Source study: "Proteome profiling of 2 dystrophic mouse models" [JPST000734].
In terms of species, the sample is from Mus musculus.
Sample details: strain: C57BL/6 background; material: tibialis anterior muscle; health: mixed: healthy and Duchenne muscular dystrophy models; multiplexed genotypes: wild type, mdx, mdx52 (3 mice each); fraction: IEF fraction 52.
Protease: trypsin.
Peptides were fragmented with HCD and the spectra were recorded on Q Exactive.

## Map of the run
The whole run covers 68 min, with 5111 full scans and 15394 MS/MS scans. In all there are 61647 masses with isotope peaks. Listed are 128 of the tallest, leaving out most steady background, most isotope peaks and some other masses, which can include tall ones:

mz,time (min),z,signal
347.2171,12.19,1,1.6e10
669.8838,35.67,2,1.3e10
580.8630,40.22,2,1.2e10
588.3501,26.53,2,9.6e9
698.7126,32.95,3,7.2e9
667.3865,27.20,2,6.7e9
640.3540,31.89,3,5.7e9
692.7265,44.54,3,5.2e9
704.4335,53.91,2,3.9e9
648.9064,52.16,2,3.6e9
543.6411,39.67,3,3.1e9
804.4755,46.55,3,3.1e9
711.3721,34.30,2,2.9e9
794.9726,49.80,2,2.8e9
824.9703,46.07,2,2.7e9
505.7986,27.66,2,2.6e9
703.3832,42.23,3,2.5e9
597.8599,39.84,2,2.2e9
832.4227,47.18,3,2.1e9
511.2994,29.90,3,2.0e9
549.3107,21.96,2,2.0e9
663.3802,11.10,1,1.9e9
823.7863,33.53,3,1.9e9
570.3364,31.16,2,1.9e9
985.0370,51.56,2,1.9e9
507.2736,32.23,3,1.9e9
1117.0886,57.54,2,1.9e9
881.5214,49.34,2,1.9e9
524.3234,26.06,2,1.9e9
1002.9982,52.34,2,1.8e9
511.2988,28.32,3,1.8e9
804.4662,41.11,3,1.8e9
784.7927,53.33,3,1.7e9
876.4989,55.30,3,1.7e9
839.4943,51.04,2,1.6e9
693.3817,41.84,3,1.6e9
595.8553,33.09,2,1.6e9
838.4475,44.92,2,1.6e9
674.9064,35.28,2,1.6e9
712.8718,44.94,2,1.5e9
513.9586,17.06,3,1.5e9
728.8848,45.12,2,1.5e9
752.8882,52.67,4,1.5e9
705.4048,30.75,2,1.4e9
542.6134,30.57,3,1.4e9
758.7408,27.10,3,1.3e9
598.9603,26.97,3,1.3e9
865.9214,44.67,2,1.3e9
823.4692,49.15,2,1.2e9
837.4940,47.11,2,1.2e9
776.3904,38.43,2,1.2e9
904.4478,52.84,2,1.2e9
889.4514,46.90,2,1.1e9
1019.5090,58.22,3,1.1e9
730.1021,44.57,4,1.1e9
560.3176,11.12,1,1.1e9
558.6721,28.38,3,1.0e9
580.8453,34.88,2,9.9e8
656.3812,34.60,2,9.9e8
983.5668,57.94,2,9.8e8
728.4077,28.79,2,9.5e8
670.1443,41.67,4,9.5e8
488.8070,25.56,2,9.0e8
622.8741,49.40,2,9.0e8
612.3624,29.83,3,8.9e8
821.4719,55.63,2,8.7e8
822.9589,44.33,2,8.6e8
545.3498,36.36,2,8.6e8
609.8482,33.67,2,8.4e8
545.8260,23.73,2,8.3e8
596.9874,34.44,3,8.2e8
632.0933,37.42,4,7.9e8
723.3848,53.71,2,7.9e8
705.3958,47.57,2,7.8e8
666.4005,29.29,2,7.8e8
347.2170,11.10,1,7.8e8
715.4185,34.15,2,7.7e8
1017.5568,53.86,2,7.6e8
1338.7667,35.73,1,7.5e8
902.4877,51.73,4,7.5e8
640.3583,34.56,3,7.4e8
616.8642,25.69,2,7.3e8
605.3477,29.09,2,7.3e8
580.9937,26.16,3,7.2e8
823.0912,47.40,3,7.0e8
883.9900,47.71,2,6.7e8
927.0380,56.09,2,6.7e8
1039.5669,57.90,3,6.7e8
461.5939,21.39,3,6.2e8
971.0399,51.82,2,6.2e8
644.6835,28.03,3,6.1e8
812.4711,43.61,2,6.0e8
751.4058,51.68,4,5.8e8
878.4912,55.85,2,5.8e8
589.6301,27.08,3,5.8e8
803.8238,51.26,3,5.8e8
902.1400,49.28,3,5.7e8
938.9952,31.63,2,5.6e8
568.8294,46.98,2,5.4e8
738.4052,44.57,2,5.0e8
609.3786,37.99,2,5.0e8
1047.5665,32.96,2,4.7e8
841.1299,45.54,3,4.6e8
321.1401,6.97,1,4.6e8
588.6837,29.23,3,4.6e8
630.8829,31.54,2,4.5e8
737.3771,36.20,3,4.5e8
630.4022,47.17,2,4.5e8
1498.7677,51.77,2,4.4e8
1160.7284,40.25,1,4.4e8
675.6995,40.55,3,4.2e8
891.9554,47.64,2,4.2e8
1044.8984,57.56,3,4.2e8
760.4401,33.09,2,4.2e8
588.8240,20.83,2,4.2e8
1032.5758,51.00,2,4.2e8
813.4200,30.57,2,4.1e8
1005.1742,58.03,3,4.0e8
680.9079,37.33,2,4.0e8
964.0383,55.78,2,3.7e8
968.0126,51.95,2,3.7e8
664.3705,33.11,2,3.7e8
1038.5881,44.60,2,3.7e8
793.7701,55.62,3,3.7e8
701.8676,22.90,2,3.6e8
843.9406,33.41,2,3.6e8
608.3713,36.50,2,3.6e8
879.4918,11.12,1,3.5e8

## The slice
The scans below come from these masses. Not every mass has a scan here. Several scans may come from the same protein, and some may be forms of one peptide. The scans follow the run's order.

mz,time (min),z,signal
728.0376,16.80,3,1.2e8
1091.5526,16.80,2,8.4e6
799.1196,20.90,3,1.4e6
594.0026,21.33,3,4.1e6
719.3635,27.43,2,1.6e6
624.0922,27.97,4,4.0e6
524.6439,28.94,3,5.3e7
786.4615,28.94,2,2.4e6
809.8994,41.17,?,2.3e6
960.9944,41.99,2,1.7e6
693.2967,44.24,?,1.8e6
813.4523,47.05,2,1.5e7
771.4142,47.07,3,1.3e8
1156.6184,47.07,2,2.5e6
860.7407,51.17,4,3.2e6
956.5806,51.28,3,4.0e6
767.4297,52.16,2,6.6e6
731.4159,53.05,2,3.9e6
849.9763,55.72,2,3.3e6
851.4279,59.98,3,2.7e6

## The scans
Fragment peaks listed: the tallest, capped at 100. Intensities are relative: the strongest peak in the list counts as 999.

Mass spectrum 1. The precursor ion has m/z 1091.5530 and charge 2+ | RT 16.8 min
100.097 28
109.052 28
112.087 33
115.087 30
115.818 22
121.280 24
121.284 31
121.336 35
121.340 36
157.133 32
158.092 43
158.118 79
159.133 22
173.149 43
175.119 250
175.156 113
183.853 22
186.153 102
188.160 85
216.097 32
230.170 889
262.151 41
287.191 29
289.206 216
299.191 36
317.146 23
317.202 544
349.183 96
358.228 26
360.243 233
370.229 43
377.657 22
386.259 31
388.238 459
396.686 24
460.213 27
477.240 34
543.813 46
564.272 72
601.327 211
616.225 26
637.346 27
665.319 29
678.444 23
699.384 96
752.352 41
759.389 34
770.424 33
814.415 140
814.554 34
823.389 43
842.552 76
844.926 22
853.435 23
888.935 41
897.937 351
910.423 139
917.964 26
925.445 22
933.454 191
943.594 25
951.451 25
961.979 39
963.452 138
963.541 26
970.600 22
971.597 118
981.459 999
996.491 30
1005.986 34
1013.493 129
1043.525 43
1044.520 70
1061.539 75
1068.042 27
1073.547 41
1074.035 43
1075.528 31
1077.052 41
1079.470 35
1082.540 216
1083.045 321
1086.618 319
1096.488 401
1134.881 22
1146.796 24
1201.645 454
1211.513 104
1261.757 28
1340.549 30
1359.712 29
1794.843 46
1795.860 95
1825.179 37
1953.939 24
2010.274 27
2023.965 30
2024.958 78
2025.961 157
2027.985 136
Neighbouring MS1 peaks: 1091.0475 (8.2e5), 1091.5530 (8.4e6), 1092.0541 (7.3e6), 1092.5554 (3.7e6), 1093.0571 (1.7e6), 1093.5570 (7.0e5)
Best match: [TMT6plex]-SAPK[TMT6plex]EDDASASTSQSSR, high, 99%
From: Eukaryotic translation initiation factor 4B (Eif4b, Q8BGD9)
Peak annotations:
112.09	Imm-R-NH3
158.09	y1-NH3
175.12	y1
216.10	internal SQ
230.17	tag ion
262.15	y2
289.21	a1
317.15	internal TSQ
317.20	b1
349.18	y3
360.24	a2
370.23	b2-H2O
388.24	b2
460.21	y4-NH3
477.24	y4
564.27	y5
665.32	y6
699.38	internal PK[TMT6plex]ED
752.35	y7
759.39	b11²⁺
814.42	internal PK[TMT6plex]EDD
814.55	a4
823.39	y8
842.55	b4
844.93	b13-NH3²⁺
853.44	b13²⁺
888.94	y15-H2O²⁺
897.94	y15²⁺
910.42	y9
933.45	y16²⁺
943.59	a5
963.45	y10-H2O
971.60	b5
981.46	y10
1082.54	precursor-H2O²⁺
1083.05	precursor-NH3²⁺
1086.62	b6
1096.49	y11
1201.65	b7
1211.51	y12
1340.55	y13
1359.71	b9

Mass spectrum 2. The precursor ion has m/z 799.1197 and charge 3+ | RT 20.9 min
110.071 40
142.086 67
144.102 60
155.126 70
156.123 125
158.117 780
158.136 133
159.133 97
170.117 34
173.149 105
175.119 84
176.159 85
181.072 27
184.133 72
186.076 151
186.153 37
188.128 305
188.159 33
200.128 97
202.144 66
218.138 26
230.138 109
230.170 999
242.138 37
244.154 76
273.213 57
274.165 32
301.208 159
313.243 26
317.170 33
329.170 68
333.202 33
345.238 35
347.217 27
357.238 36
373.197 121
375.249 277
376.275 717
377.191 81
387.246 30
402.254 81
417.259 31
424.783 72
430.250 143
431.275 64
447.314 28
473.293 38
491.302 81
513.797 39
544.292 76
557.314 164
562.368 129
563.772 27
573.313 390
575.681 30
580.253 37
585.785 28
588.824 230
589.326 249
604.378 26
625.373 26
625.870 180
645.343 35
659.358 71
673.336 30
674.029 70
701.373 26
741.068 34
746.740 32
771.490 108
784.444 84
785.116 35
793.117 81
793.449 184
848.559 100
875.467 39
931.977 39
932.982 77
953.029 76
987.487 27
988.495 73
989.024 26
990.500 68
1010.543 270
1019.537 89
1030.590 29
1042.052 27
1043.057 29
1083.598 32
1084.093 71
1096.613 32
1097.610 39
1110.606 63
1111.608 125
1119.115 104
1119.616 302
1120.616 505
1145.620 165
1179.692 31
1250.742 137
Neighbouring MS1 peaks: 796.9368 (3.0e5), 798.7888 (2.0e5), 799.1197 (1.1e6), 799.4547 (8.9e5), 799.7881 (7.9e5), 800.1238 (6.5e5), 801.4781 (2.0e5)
Best match: [TMT6plex]-AENEK[TMT6plex]DATTEK[TMT6plex]N[Deamidated]K[TMT6plex], high, 99%
From: Ryanodine receptor 1 (Ryr1, E9PZQ0)
Peak annotations:
230.17	tag ion
273.21	a1
301.21	b1
376.28	y1
402.25	a2
424.78	y3²⁺
430.25	b2
473.29	y2-H2O
491.30	y2
544.29	b3
573.31	b6²⁺
625.87	y7²⁺
645.34	a4
659.36	b8²⁺
673.34	b4
701.37	b9-NH3²⁺
793.12	precursor-H2O³⁺
793.45	precursor-NH3³⁺
848.56	y3
953.03	b11²⁺
1010.54	b12²⁺
1030.59	b5
1145.62	b6
1179.69	y6
1250.74	y7

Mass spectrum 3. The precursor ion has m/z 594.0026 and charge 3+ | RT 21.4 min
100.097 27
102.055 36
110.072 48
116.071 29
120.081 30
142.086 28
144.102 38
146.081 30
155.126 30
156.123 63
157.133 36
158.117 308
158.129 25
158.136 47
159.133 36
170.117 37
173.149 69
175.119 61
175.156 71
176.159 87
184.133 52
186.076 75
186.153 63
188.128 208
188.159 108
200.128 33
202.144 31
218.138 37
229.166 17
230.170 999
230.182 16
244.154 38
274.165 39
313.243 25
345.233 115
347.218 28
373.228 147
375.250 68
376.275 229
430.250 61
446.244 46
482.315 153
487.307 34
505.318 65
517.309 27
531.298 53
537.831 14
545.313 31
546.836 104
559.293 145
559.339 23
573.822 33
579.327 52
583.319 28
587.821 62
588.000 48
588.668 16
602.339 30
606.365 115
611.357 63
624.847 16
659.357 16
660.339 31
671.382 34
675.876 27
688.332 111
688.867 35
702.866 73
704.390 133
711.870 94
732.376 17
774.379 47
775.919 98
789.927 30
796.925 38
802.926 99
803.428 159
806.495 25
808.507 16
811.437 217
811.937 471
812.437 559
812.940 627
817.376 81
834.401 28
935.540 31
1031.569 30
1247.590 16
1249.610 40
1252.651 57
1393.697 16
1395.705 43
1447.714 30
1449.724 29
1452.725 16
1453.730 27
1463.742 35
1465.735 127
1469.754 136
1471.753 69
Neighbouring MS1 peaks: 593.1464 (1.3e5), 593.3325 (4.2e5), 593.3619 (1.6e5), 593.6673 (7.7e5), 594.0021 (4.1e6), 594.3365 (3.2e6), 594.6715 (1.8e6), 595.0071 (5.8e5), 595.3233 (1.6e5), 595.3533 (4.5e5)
Best match: [TMT6plex]-E[Methyl]GEEEK[TMT6plex]TEK[TMT6plex], fairly high, 90%
From: Ryanodine receptor 1 (Ryr1, E9PZQ0)
Peak annotations:
102.06	Imm-E
230.17	tag ion
244.15	y2-H2O²⁺
345.23	a1
373.23	b1
376.28	y1
430.25	b2
482.32	y4²⁺
487.31	y2-H2O
505.32	y2
531.30	a3
537.83	y5-H2O²⁺
546.84	y5²⁺
559.29	b3
587.82	b6²⁺
588.00	precursor-H2O³⁺
606.37	y3
611.36	y6²⁺
660.34	a4
675.88	y7²⁺
688.33	b4
702.87	b8²⁺
704.39	y8²⁺
817.38	b5

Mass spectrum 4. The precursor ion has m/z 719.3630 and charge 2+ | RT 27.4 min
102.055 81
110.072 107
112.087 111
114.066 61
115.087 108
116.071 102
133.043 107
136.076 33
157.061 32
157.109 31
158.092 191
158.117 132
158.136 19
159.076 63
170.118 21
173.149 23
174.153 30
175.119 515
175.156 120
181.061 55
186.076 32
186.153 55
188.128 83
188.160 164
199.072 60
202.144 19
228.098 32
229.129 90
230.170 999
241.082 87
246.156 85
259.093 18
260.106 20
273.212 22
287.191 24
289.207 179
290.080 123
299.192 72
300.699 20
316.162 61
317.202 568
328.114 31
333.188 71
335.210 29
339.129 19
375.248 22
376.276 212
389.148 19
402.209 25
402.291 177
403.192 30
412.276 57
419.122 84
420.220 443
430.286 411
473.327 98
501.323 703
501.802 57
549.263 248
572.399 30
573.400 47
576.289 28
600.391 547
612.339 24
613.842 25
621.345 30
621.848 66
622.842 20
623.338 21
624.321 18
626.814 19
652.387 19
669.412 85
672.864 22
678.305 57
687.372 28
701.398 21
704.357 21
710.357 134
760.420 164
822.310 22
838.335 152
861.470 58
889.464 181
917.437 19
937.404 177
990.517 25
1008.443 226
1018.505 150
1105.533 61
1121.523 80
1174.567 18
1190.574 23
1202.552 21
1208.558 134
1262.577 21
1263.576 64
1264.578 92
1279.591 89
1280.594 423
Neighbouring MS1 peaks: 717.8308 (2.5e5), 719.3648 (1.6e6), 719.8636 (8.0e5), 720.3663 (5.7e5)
Best match: [TMT6plex]-SLAVC[Carbamidomethyl]EESSAR, high, 99%
From: cAMP-regulated phosphoprotein 21 (Arpp21, Q9DCB4)
Peak annotations:
102.06	Imm-E
112.09	Imm-R-NH3
133.04	Imm-C(cam)
157.11	y1-H2O
158.09	y1-NH3
159.08	internal SA
175.12	y1
229.13	y2-NH3
230.17	tag ion
241.08	internal EE-H2O
246.16	y2
259.09	internal EE
260.11	internal VC[Carbamidomethyl]
289.21	a1
290.08	internal C[Carbamidomethyl]E
316.16	y3-NH3
317.20	b1
333.19	y3
389.15	internal VC[Carbamidomethyl]E
402.21	y4-H2O
402.29	a2
403.19	y4-NH3
412.28	b2-H2O
419.12	internal C[Carbamidomethyl]EE
420.22	y4
430.29	b2
473.33	a3
501.32	b3
549.26	y5
572.40	a4
600.39	b4
678.31	y6
710.36	precursor-H2O²⁺
760.42	b5
838.34	y7
861.47	a6
889.46	b6
937.40	y8
990.52	a7
1008.44	y9
1018.51	b7
1105.53	b8
1121.52	y10
1174.57	b9-H2O

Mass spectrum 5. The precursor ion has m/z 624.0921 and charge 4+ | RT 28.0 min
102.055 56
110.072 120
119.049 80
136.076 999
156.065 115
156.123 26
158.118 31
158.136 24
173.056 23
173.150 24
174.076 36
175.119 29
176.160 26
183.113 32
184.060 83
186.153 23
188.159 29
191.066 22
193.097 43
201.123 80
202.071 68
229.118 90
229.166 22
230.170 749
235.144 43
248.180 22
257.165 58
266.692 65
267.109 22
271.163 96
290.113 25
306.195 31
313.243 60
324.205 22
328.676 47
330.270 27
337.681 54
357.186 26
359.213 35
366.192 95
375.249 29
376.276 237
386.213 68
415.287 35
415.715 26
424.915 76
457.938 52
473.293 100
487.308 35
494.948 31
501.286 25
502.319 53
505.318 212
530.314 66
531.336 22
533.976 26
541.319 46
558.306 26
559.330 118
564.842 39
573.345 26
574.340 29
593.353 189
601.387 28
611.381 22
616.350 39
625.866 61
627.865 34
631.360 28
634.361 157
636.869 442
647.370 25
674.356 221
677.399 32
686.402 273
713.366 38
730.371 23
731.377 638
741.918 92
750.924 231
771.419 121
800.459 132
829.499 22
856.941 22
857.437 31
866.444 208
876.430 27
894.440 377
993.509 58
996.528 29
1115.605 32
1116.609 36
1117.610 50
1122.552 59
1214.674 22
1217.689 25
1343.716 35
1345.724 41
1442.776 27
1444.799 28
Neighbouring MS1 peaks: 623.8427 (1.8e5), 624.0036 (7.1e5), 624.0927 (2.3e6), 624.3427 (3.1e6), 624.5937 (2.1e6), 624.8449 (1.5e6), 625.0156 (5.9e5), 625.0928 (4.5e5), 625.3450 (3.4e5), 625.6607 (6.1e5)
Best match: [TMT6plex]-TK[Succinyl]DGYVEVSGK[TMT6plex]HEEK[TMT6plex], fairly high, 90%
From: Heat shock protein beta-8 (Hspb8, Q9JK92)
Peak annotations:
102.06	Imm-E
110.07	Imm-H
136.08	Imm-Y
173.06	internal DG
201.12	internal VE-CO
229.12	internal VE
230.17	tag ion
267.11	internal HE
271.16	b2-H2O²⁺
328.68	b3-H2O²⁺
337.68	b3²⁺
357.19	b4-H2O²⁺
366.19	b4²⁺
376.28	y1
386.21	y4²⁺
415.29	internal GK[TMT6plex]
424.92	y7³⁺
457.94	y8³⁺
487.31	y2-H2O
502.32	internal SGK[TMT6plex]
505.32	y2
531.34	a2
533.98	y10³⁺
541.32	b2-H2O
559.33	b2
564.84	y5²⁺
593.35	y6²⁺
601.39	internal VSGK[TMT6plex]
616.35	y3-H2O
627.87	y7-H2O²⁺
634.36	y3
636.87	y7²⁺
674.36	b3
677.40	y8-H2O²⁺
686.40	y8²⁺
713.37	b4-H2O
731.38	b4
741.92	y9-H2O²⁺
750.92	y9²⁺
771.42	y4
800.46	y10²⁺
866.44	a5
876.43	b5-H2O
894.44	b5
993.51	b6
1122.55	b7

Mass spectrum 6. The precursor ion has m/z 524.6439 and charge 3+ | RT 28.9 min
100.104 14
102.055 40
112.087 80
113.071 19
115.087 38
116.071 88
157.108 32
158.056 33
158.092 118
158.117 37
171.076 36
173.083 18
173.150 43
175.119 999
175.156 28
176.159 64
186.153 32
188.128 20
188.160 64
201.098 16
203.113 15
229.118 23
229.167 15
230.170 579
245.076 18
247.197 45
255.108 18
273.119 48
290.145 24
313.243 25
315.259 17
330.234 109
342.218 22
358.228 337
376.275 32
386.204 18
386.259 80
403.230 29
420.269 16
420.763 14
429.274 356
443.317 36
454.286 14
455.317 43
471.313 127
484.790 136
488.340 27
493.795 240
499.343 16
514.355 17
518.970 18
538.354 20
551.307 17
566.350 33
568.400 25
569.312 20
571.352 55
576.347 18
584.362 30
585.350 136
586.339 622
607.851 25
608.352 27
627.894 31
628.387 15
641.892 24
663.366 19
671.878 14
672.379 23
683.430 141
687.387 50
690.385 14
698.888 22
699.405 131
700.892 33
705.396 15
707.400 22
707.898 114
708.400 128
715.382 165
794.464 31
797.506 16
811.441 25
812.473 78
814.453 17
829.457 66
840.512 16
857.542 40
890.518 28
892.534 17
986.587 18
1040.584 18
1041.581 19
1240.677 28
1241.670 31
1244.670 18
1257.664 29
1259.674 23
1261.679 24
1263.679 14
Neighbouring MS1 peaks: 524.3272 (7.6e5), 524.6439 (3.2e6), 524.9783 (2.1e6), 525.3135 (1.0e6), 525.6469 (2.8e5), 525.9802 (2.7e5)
Best match: [TMT6plex]-QLDEPK[TMT6plex]LDR, high, 99%
From: Eukaryotic translation initiation factor 4B (Eif4b, Q8BGD9)
Peak annotations:
102.06	Imm-E
112.09	Imm-R-NH3
157.11	y1-H2O
158.09	y1-NH3
175.12	y1
229.12	internal LD
230.17	tag ion
245.08	internal DE
273.12	y2-NH3
290.15	y2
330.23	a1
358.23	b1
386.20	y3-NH3
403.23	y3
420.27	y5-H2O²⁺
420.76	y5-NH3²⁺
429.27	y5²⁺
443.32	a2
454.29	b2-NH3
455.32	internal PK[TMT6plex]
471.31	b2
484.79	y6-H2O²⁺
493.80	y6²⁺
518.97	precursor-NH3³⁺
551.31	y7²⁺
566.35	internal EPK[TMT6plex]-H2O
568.40	internal PK[TMT6plex]L
569.31	b3-NH3
576.35	b6-H2O²⁺
584.36	internal EPK[TMT6plex]
585.35	b6²⁺
586.34	b3
607.85	y8²⁺
608.35	y8²⁺ iso1
641.89	b7²⁺
683.43	internal PK[TMT6plex]LD
687.39	a4
699.41	b8²⁺
715.38	b4
840.51	y5-NH3
857.54	y5
986.59	y6

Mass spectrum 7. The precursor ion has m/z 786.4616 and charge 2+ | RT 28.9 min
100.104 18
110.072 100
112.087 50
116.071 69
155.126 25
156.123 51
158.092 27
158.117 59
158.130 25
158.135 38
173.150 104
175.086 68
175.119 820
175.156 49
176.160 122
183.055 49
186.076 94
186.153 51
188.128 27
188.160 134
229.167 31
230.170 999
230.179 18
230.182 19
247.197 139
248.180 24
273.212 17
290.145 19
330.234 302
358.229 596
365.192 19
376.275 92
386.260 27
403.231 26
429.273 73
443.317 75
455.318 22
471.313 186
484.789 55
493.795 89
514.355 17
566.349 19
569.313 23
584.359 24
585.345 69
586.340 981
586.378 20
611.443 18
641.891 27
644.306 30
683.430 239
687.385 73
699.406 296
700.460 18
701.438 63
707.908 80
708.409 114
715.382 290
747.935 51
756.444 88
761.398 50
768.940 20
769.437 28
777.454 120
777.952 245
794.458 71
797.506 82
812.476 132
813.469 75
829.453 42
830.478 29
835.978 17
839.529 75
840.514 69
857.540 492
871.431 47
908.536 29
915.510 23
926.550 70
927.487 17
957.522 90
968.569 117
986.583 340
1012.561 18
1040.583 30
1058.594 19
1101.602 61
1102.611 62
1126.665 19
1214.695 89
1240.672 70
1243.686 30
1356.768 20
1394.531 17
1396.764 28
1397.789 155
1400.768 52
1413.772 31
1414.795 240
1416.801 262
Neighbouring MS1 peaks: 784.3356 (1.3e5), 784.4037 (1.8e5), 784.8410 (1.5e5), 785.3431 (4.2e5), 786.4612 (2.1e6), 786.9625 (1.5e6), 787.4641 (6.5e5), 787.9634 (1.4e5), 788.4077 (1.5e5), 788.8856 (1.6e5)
The same neutral mass as scan 6, at another charge and at about the same time. Recurring here: scan 6's b8²⁺, y1, y2, y3, y5, y5²⁺, y6 and y6²⁺.
Best match: [TMT6plex]-QLDEPK[TMT6plex]LDR, high, 99%
From: Eukaryotic translation initiation factor 4B (Eif4b, Q8BGD9)
Peak annotations:
112.09	Imm-R-NH3
158.09	y1-NH3
175.12	y1
230.17	tag ion
290.15	y2
330.23	a1
358.23	b1
403.23	y3
429.27	y5²⁺
443.32	a2
455.32	internal PK[TMT6plex]
471.31	b2
484.79	y6-H2O²⁺
493.80	y6²⁺
566.35	internal EPK[TMT6plex]-H2O
569.31	b3-NH3
584.36	internal EPK[TMT6plex]
585.35	b6²⁺
586.34	b3
586.38	internal K[TMT6plex]LD
641.89	b7²⁺
683.43	internal PK[TMT6plex]LD
687.39	a4
699.41	b8²⁺
715.38	b4
777.45	precursor-H2O²⁺
777.95	precursor-NH3²⁺
839.53	y5-H2O
840.51	y5-NH3
857.54	y5
968.57	y6-H2O
986.58	y6
1101.60	y7
1102.61	y7 iso1
1214.70	y8

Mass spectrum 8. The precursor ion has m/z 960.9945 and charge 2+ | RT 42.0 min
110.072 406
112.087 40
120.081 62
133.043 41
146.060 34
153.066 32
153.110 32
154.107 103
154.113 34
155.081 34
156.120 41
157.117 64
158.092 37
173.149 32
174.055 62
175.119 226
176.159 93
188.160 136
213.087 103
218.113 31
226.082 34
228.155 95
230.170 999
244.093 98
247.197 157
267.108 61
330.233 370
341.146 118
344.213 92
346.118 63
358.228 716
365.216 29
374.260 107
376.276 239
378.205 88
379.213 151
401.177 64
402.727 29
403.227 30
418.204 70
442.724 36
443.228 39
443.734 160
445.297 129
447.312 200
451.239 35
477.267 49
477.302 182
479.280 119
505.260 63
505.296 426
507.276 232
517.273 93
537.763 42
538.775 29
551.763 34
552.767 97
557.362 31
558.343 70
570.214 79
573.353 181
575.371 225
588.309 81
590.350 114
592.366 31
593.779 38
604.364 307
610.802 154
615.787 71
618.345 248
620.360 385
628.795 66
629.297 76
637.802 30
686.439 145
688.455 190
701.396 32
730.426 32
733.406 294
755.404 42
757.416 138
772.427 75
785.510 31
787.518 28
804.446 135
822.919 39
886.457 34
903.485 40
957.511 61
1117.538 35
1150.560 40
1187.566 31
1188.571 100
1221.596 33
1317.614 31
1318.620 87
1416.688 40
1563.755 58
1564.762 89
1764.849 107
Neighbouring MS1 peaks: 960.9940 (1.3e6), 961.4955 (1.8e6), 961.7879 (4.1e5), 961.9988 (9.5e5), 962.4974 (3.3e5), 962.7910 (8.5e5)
Best match: [TMT6plex]-QFVEAC[Carbamidomethyl]GQALAVNER, high, 99%
From: Dedicator of cytokinesis protein 9 (Dock9, Q8BIK4)
Peak annotations:
112.09	Imm-R-NH3
120.08	Imm-F
133.04	Imm-C(cam)
158.09	y1-NH3
175.12	y1
230.17	tag ion
330.23	a1
346.12	internal C[Carbamidomethyl]GQ
358.23	b1
378.21	y7-NH3²⁺
401.18	y3-NH3
418.20	y3
477.30	a2
505.30	b2
517.27	y4
588.31	y5
604.36	b3
701.40	y6
733.41	b4
755.40	y7-NH3
772.43	y7
804.45	b5
957.51	y9
1117.54	y10
1188.57	y11
1317.61	y12
1416.69	y13
1563.76	y14
1564.76	y14 iso1

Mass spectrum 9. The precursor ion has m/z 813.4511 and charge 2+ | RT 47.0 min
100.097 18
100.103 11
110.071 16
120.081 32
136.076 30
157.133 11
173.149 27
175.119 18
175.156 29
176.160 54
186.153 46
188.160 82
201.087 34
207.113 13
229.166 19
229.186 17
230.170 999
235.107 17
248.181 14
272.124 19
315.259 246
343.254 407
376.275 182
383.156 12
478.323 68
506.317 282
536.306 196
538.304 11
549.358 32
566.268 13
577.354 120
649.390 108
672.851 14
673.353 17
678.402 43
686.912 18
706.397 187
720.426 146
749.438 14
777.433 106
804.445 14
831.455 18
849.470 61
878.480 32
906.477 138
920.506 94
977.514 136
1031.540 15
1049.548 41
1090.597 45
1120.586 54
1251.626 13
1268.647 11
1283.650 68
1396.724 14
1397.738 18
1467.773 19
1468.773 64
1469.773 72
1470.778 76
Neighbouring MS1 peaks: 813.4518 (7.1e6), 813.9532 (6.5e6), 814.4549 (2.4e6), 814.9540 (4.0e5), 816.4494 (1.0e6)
Best match: [TMT6plex]-LYAEAEALC[Carbamidomethyl]K[TMT6plex], high, 99%
From: BRO1 domain-containing protein BROX (Brox, Q8K2Q7)
Peak annotations:
136.08	Imm-Y
201.09	internal AE
207.11	internal YA-CO
230.17	tag ion
235.11	internal YA
272.12	internal AEA
315.26	a1
343.25	b1
376.28	y1
478.32	a2
506.32	b2
536.31	y2
549.36	a3
577.35	b3
649.39	y3
678.40	a4
706.40	b4
720.43	y4
749.44	a5
777.43	b5
804.45	precursor-H2O²⁺
831.46	y5-H2O
849.47	y5
878.48	a6
906.48	b6
920.51	y6
977.51	b7
1031.54	y7-H2O
1049.55	y7
1090.60	b8
1120.59	y8
1283.65	y9

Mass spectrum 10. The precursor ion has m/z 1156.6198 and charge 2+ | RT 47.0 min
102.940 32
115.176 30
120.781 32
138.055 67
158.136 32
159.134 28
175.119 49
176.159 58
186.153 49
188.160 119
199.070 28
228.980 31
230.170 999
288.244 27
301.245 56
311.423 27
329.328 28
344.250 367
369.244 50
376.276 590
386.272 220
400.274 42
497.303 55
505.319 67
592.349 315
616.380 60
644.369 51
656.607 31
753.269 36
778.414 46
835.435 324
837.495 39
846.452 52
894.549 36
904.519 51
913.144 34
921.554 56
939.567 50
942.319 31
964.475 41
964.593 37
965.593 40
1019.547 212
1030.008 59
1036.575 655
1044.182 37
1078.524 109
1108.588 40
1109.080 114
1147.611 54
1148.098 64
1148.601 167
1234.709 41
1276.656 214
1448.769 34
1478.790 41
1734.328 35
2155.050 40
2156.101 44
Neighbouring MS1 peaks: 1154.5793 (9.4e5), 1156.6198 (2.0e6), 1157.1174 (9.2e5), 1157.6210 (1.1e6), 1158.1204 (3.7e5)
Best match: [TMT6plex]-RQFIFDVVNEGGESEK[TMT6plex], high, 99%
From: Ryanodine receptor 1 (Ryr1, E9PZQ0)
Peak annotations:
230.17	tag ion
376.28	y1
386.27	b1
497.30	b2-NH3
505.32	y2
592.35	y3
644.37	b3-NH3
778.41	y5
835.44	y6
904.52	b5-NH3
921.55	b5
964.48	y7
1019.55	b6-NH3
1036.58	b6
1078.52	y8
1147.61	precursor-H2O²⁺
1148.10	precursor-NH3²⁺
1148.60	precursor-NH3²⁺ iso1
1234.71	b8
1276.66	y10

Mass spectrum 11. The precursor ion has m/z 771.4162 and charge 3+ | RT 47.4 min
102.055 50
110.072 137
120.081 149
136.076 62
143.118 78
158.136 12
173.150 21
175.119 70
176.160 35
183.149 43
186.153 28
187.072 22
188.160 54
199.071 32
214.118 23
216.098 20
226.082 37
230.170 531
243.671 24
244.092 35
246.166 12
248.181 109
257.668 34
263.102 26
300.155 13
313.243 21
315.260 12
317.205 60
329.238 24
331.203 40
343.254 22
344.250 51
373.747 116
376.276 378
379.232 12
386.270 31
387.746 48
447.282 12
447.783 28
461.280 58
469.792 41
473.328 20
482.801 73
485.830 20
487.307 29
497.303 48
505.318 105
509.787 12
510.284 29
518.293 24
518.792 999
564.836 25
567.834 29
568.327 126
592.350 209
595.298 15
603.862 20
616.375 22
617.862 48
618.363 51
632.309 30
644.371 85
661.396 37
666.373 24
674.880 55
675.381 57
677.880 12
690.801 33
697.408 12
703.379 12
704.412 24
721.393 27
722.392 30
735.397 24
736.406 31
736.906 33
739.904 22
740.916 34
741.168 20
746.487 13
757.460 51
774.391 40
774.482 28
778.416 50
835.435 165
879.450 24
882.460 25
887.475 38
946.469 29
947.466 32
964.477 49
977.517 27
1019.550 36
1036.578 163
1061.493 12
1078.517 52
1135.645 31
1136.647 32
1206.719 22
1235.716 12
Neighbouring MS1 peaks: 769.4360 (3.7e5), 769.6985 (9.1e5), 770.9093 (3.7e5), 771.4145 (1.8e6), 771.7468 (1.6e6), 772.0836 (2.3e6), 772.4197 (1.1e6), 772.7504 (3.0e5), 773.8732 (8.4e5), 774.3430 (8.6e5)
The same neutral mass as scan 10, in a different charge state and at about the same time. The peaks in common include that scan's b6, y1, y2, y3, y5, y6, y7 and y8.
Best match: [TMT6plex]-RQFIFDVVNEGGESEK[TMT6plex], high, 99%
From: Ryanodine receptor 1 (Ryr1, E9PZQ0)
Peak annotations:
102.06	Imm-E
120.08	Imm-F
187.07	internal EG
214.12	internal VN
216.10	internal NE-CO
226.08	internal NE-H2O
230.17	tag ion
244.09	internal NE
257.67	b2²⁺
263.10	internal FD
331.20	b3²⁺
376.28	y1
379.23	b4-NH3²⁺
386.27	b1
387.75	b4²⁺
461.28	b5²⁺
487.31	y2-H2O
497.30	b2-NH3
505.32	y2
509.79	b6-H2O²⁺
510.28	b6-NH3²⁺
518.79	b6²⁺
568.33	b7²⁺
592.35	y3
617.86	b8²⁺
618.36	b8²⁺ iso1
644.37	b3-NH3
661.40	b3
666.37	b9-NH3²⁺
674.88	b9²⁺
675.38	b9²⁺ iso1
703.38	y4-H2O
721.39	y4
746.49	a4
757.46	b4-NH3
774.48	b4
778.42	y5
835.44	y6
946.47	y7-H2O
947.47	y7-H2O iso1
964.48	y7
1019.55	b6-NH3
1036.58	b6
1061.49	y8-NH3
1078.52	y8
1135.65	b7
1136.65	b7 iso1

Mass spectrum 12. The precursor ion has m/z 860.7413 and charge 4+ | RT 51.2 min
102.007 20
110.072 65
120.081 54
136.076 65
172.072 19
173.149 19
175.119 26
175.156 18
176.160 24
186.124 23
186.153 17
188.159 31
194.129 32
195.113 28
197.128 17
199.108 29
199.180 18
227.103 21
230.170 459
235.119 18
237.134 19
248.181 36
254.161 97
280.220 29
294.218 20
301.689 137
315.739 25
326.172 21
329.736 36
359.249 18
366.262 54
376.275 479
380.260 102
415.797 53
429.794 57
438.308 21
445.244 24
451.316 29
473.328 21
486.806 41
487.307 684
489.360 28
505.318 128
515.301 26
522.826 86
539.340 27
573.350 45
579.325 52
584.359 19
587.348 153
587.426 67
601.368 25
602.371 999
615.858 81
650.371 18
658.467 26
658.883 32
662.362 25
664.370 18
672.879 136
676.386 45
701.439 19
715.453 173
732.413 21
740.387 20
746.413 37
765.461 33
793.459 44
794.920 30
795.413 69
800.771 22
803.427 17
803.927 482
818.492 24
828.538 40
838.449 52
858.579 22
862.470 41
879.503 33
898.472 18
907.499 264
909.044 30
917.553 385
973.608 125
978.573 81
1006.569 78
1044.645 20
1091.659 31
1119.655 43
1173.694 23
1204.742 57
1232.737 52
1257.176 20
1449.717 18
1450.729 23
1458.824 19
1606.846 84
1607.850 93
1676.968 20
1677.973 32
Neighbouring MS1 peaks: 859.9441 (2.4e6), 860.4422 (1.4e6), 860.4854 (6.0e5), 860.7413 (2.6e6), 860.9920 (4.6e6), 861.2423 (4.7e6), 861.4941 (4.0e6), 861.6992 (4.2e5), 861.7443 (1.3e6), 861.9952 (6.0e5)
Best match: [TMT6plex]-K[TMT6plex]ATVDAEGNFDPRPVETLNVIIPEK[TMT6plex], high, 99%
From: Ryanodine receptor 1 (Ryr1, E9PZQ0)
Peak annotations:
120.08	Imm-F
172.07	internal GN
197.13	internal PV
199.11	internal PE-CO
227.10	internal PE
230.17	tag ion
254.16	internal PR
294.22	b1²⁺
301.69	y3²⁺
326.17	internal PVE
329.74	b2²⁺
359.25	y1-NH3
376.28	y1
380.26	b3²⁺
429.79	b4²⁺
487.31	b5²⁺
505.32	y2
522.83	b6²⁺
579.33	internal PRPVE
584.36	y3-H2O
587.35	b7²⁺
587.43	b1
602.37	y3
615.86	b8²⁺
658.47	b2
664.37	b9-NH3²⁺
672.88	b9²⁺
715.45	y4
746.41	b10²⁺
794.92	b11-H2O²⁺
795.41	b11-NH3²⁺
803.93	b11²⁺
828.54	y5
838.45	b19³⁺
858.58	b4
909.04	y14-NH3²⁺
917.55	y14²⁺
973.61	b5
1044.65	b6
1173.69	b7
1257.18	b19²⁺
1606.85	b11
1607.85	b11 iso1

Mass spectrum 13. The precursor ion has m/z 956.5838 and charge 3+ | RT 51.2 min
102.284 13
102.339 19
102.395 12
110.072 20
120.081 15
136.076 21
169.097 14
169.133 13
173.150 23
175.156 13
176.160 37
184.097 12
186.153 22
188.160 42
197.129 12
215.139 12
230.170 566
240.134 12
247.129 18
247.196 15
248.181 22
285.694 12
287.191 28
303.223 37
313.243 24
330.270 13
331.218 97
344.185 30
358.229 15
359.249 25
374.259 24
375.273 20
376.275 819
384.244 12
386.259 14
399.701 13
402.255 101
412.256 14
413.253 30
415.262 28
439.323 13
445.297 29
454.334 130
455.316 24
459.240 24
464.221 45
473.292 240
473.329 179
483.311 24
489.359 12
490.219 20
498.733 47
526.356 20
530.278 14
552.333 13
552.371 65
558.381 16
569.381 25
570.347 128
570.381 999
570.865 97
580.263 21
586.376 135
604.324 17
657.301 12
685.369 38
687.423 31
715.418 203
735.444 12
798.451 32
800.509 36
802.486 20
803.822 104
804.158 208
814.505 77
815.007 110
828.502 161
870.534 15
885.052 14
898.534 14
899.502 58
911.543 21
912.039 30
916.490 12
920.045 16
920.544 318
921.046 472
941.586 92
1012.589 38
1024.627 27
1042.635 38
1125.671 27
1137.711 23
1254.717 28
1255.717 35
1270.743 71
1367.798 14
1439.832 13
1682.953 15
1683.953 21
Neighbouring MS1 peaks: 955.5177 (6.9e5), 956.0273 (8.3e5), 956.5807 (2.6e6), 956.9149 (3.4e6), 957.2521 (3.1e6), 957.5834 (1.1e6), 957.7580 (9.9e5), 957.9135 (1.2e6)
Best match: none found

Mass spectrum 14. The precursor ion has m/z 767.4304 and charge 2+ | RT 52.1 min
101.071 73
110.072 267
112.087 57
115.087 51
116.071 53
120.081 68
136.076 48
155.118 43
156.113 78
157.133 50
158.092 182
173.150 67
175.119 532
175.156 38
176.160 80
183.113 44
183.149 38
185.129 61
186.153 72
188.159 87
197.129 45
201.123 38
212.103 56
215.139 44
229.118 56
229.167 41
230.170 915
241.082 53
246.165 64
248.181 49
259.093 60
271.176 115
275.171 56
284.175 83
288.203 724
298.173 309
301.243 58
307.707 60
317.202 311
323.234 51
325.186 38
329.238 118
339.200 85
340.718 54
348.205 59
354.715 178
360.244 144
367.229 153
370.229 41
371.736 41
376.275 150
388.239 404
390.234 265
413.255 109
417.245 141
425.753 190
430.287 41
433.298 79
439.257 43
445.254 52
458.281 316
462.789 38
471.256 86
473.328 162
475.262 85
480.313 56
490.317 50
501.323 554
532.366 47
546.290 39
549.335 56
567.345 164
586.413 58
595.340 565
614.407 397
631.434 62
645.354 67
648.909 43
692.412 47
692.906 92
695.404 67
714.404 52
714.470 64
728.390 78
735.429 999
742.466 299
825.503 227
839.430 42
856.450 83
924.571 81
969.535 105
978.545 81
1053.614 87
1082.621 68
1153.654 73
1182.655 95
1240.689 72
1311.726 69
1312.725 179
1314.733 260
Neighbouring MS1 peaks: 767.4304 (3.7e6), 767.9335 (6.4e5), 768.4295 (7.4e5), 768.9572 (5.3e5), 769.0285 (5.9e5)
Best match: [TMT6plex]-SALLQM[Oxidation]VEELR, high, 99%
From: TBC1 domain family member 1 (Tbc1d1, Q60949)
Peak annotations:
101.07	Imm-Q
112.09	Imm-R-NH3
158.09	y1-NH3
175.12	y1
230.17	tag ion
271.18	y2-NH3
288.20	y2
317.20	b1
360.24	a2
370.23	b2-H2O
388.24	b2
417.25	y3
473.33	a3
501.32	b3
546.29	y4
586.41	a4
614.41	b4
645.35	y5
714.47	a5
728.39	y6-CH4SO
735.43	precursor-CH4SO²⁺
742.47	b5
825.50	b6-CH4SO
856.45	y7-CH4SO
924.57	b7-CH4SO
969.54	y8-CH4SO
1053.61	b8-CH4SO
1082.62	y9-CH4SO
1153.65	y10-CH4SO
1182.66	b9-CH4SO

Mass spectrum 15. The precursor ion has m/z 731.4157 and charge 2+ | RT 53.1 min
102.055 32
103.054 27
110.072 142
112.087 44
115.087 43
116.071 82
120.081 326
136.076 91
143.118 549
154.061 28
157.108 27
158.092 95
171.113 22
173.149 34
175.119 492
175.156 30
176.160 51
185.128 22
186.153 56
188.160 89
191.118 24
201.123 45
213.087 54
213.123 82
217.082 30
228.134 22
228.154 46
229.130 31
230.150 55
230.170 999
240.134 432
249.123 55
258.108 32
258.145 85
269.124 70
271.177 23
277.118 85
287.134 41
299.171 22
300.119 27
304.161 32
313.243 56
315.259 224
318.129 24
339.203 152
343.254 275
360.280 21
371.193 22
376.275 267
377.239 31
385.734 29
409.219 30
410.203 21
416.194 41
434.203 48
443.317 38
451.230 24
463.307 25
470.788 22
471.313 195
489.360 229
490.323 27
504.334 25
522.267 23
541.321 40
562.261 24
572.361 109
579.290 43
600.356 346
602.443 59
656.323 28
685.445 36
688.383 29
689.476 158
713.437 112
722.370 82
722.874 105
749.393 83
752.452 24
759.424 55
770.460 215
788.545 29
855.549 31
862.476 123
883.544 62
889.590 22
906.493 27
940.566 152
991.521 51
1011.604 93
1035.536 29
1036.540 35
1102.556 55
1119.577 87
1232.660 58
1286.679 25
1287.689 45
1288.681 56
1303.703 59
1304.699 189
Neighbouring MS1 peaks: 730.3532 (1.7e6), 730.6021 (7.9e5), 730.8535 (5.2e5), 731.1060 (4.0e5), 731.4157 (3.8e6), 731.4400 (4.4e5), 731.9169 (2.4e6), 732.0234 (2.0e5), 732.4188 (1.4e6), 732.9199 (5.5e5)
Best match: [TMT6plex]-LQEIGLGAFER, high, 99%
From: Echinoderm microtubule-associated protein-like 3 (Eml3, Q8VC03)
Peak annotations:
102.06	Imm-E
112.09	Imm-R-NH3
120.08	Imm-F
157.11	y1-H2O
158.09	y1-NH3
175.12	y1
228.13	internal GLG
230.17	tag ion
287.13	y2-NH3
299.17	internal GLGA
304.16	y2
315.26	a1
343.25	b1
371.19	internal QEI
434.20	y3-NH3
443.32	a2
451.23	y3
471.31	b2
522.27	y4
562.26	y5-NH3
572.36	a3
579.29	y5
600.36	b3
685.45	a4
713.44	b4
749.39	y7
752.45	b5-H2O
770.46	b5
855.55	a6
862.48	y8
883.54	b6
940.57	b7
991.52	y9
1011.60	b8
1102.56	y10-NH3
1119.58	y10

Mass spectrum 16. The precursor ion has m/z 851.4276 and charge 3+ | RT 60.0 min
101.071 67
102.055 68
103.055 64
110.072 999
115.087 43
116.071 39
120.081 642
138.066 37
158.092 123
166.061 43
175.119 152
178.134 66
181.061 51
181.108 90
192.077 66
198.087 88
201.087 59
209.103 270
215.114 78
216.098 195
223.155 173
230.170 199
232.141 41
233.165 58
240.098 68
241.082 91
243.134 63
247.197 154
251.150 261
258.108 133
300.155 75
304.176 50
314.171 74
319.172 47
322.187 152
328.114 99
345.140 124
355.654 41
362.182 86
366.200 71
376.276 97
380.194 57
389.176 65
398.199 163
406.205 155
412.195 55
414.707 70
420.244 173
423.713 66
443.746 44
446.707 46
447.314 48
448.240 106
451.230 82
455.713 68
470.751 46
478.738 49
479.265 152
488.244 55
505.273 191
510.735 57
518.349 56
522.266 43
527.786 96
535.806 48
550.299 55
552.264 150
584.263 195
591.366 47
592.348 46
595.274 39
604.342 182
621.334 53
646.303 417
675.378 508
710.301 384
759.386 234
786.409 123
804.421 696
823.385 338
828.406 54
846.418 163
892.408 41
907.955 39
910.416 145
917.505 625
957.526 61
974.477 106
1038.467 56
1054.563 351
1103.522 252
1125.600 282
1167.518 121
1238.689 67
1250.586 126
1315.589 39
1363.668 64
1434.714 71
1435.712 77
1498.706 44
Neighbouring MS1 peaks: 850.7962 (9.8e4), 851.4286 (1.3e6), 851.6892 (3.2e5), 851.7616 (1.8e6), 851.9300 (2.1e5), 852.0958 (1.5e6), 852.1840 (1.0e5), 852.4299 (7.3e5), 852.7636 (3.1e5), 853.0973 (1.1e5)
Best match: [TMT6plex]-W[Dioxidation]M[Oxidation]DISQEFIAHLEAVVSSGR, fairly high, 90%
From: Ryanodine receptor 1 (Ryr1, E9PZQ0)
Peak annotations:
101.07	Imm-Q
102.06	Imm-E
110.07	Imm-H
120.08	Imm-F
158.09	y1-NH3
175.12	y1
181.11	internal AH-CO
198.09	internal SQ-H2O
201.09	internal EA
209.10	internal AH
215.11	y2-NH3
216.10	internal SQ
223.16	internal HL-CO
230.17	tag ion
232.14	y2
240.10	internal QE-H2O
243.13	internal LE
251.15	internal HL
258.11	internal QE
300.16	internal EAV
314.17	internal LEA
319.17	y3
322.19	internal IAH
345.14	internal SQE
362.18	internal HLE-H2O
380.19	internal HLE
389.18	y4-NH3
406.21	y4
420.24	a1
448.24	b1
451.23	internal AHLE
488.24	y5-NH3
505.27	y5
527.79	y10²⁺
595.27	b2
604.34	y6
646.30	b3-CH4SO
675.38	y7
710.30	b3
759.39	b4-CH4SO
786.41	y8-H2O
804.42	y8
823.39	b4
846.42	b5-CH4SO
892.41	b5-H2O
910.42	b5
917.51	y9
974.48	b6-CH4SO
1038.47	b6
1054.56	y10
1103.52	b7-CH4SO
1125.60	y11
1167.52	b7
1238.69	y12
1250.59	b8-CH4SO
1363.67	b9-CH4SO
1434.71	b10-CH4SO
1435.71	b10-CH4SO iso1
1498.71	b10

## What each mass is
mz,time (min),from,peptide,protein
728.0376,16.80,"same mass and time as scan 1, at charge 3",[TMT6plex]-SAPK[TMT6plex]EDDASASTSQSSR,Eif4b
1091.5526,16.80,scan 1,[TMT6plex]-SAPK[TMT6plex]EDDASASTSQSSR,Eif4b
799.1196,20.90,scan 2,[TMT6plex]-AENEK[TMT6plex]DATTEK[TMT6plex]N[Deamidated]K[TMT6plex],Ryr1
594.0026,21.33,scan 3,[TMT6plex]-E[Methyl]GEEEK[TMT6plex]TEK[TMT6plex],Ryr1
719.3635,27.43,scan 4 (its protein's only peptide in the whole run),[TMT6plex]-SLAVC[Carbamidomethyl]EESSAR,Arpp21 (rests on one peptide)
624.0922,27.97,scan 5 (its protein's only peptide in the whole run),[TMT6plex]-TK[Succinyl]DGYVEVSGK[TMT6plex]HEEK[TMT6plex],Hspb8 (rests on one peptide)
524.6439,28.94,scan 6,[TMT6plex]-QLDEPK[TMT6plex]LDR,Eif4b
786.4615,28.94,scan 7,[TMT6plex]-QLDEPK[TMT6plex]LDR,Eif4b
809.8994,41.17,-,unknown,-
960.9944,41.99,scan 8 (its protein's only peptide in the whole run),[TMT6plex]-QFVEAC[Carbamidomethyl]GQALAVNER,Dock9 (rests on one peptide)
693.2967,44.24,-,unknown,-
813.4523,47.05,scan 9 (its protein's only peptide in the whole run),[TMT6plex]-LYAEAEALC[Carbamidomethyl]K[TMT6plex],Brox (rests on one peptide)
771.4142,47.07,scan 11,[TMT6plex]-RQFIFDVVNEGGESEK[TMT6plex],Ryr1
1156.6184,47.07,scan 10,[TMT6plex]-RQFIFDVVNEGGESEK[TMT6plex],Ryr1
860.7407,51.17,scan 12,[TMT6plex]-K[TMT6plex]ATVDAEGNFDPRPVETLNVIIPEK[TMT6plex],Ryr1
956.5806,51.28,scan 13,unknown,-
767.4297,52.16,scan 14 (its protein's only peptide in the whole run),[TMT6plex]-SALLQM[Oxidation]VEELR,Tbc1d1 (rests on one peptide)
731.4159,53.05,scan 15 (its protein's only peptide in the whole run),[TMT6plex]-LQEIGLGAFER,Eml3 (rests on one peptide)
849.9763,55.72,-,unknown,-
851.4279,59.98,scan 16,[TMT6plex]-W[Dioxidation]M[Oxidation]DISQEFIAHLEAVVSSGR,Ryr1

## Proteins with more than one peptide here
- Scans 1, 6 and 7: 2 peptides of Eukaryotic translation initiation factor 4B (Eif4b, Q8BGD9). These scans cover residues 340-356 and 390-398 of its 611 residues.
- Scans 2, 3, 10, 11, 12 and 16: 5 peptides of Ryanodine receptor 1 (Ryr1, E9PZQ0). These scans cover residues 1374-1386, 2727-2751, 2829-2837, 2967-2986 and 4218-4233 of its 5035 residues.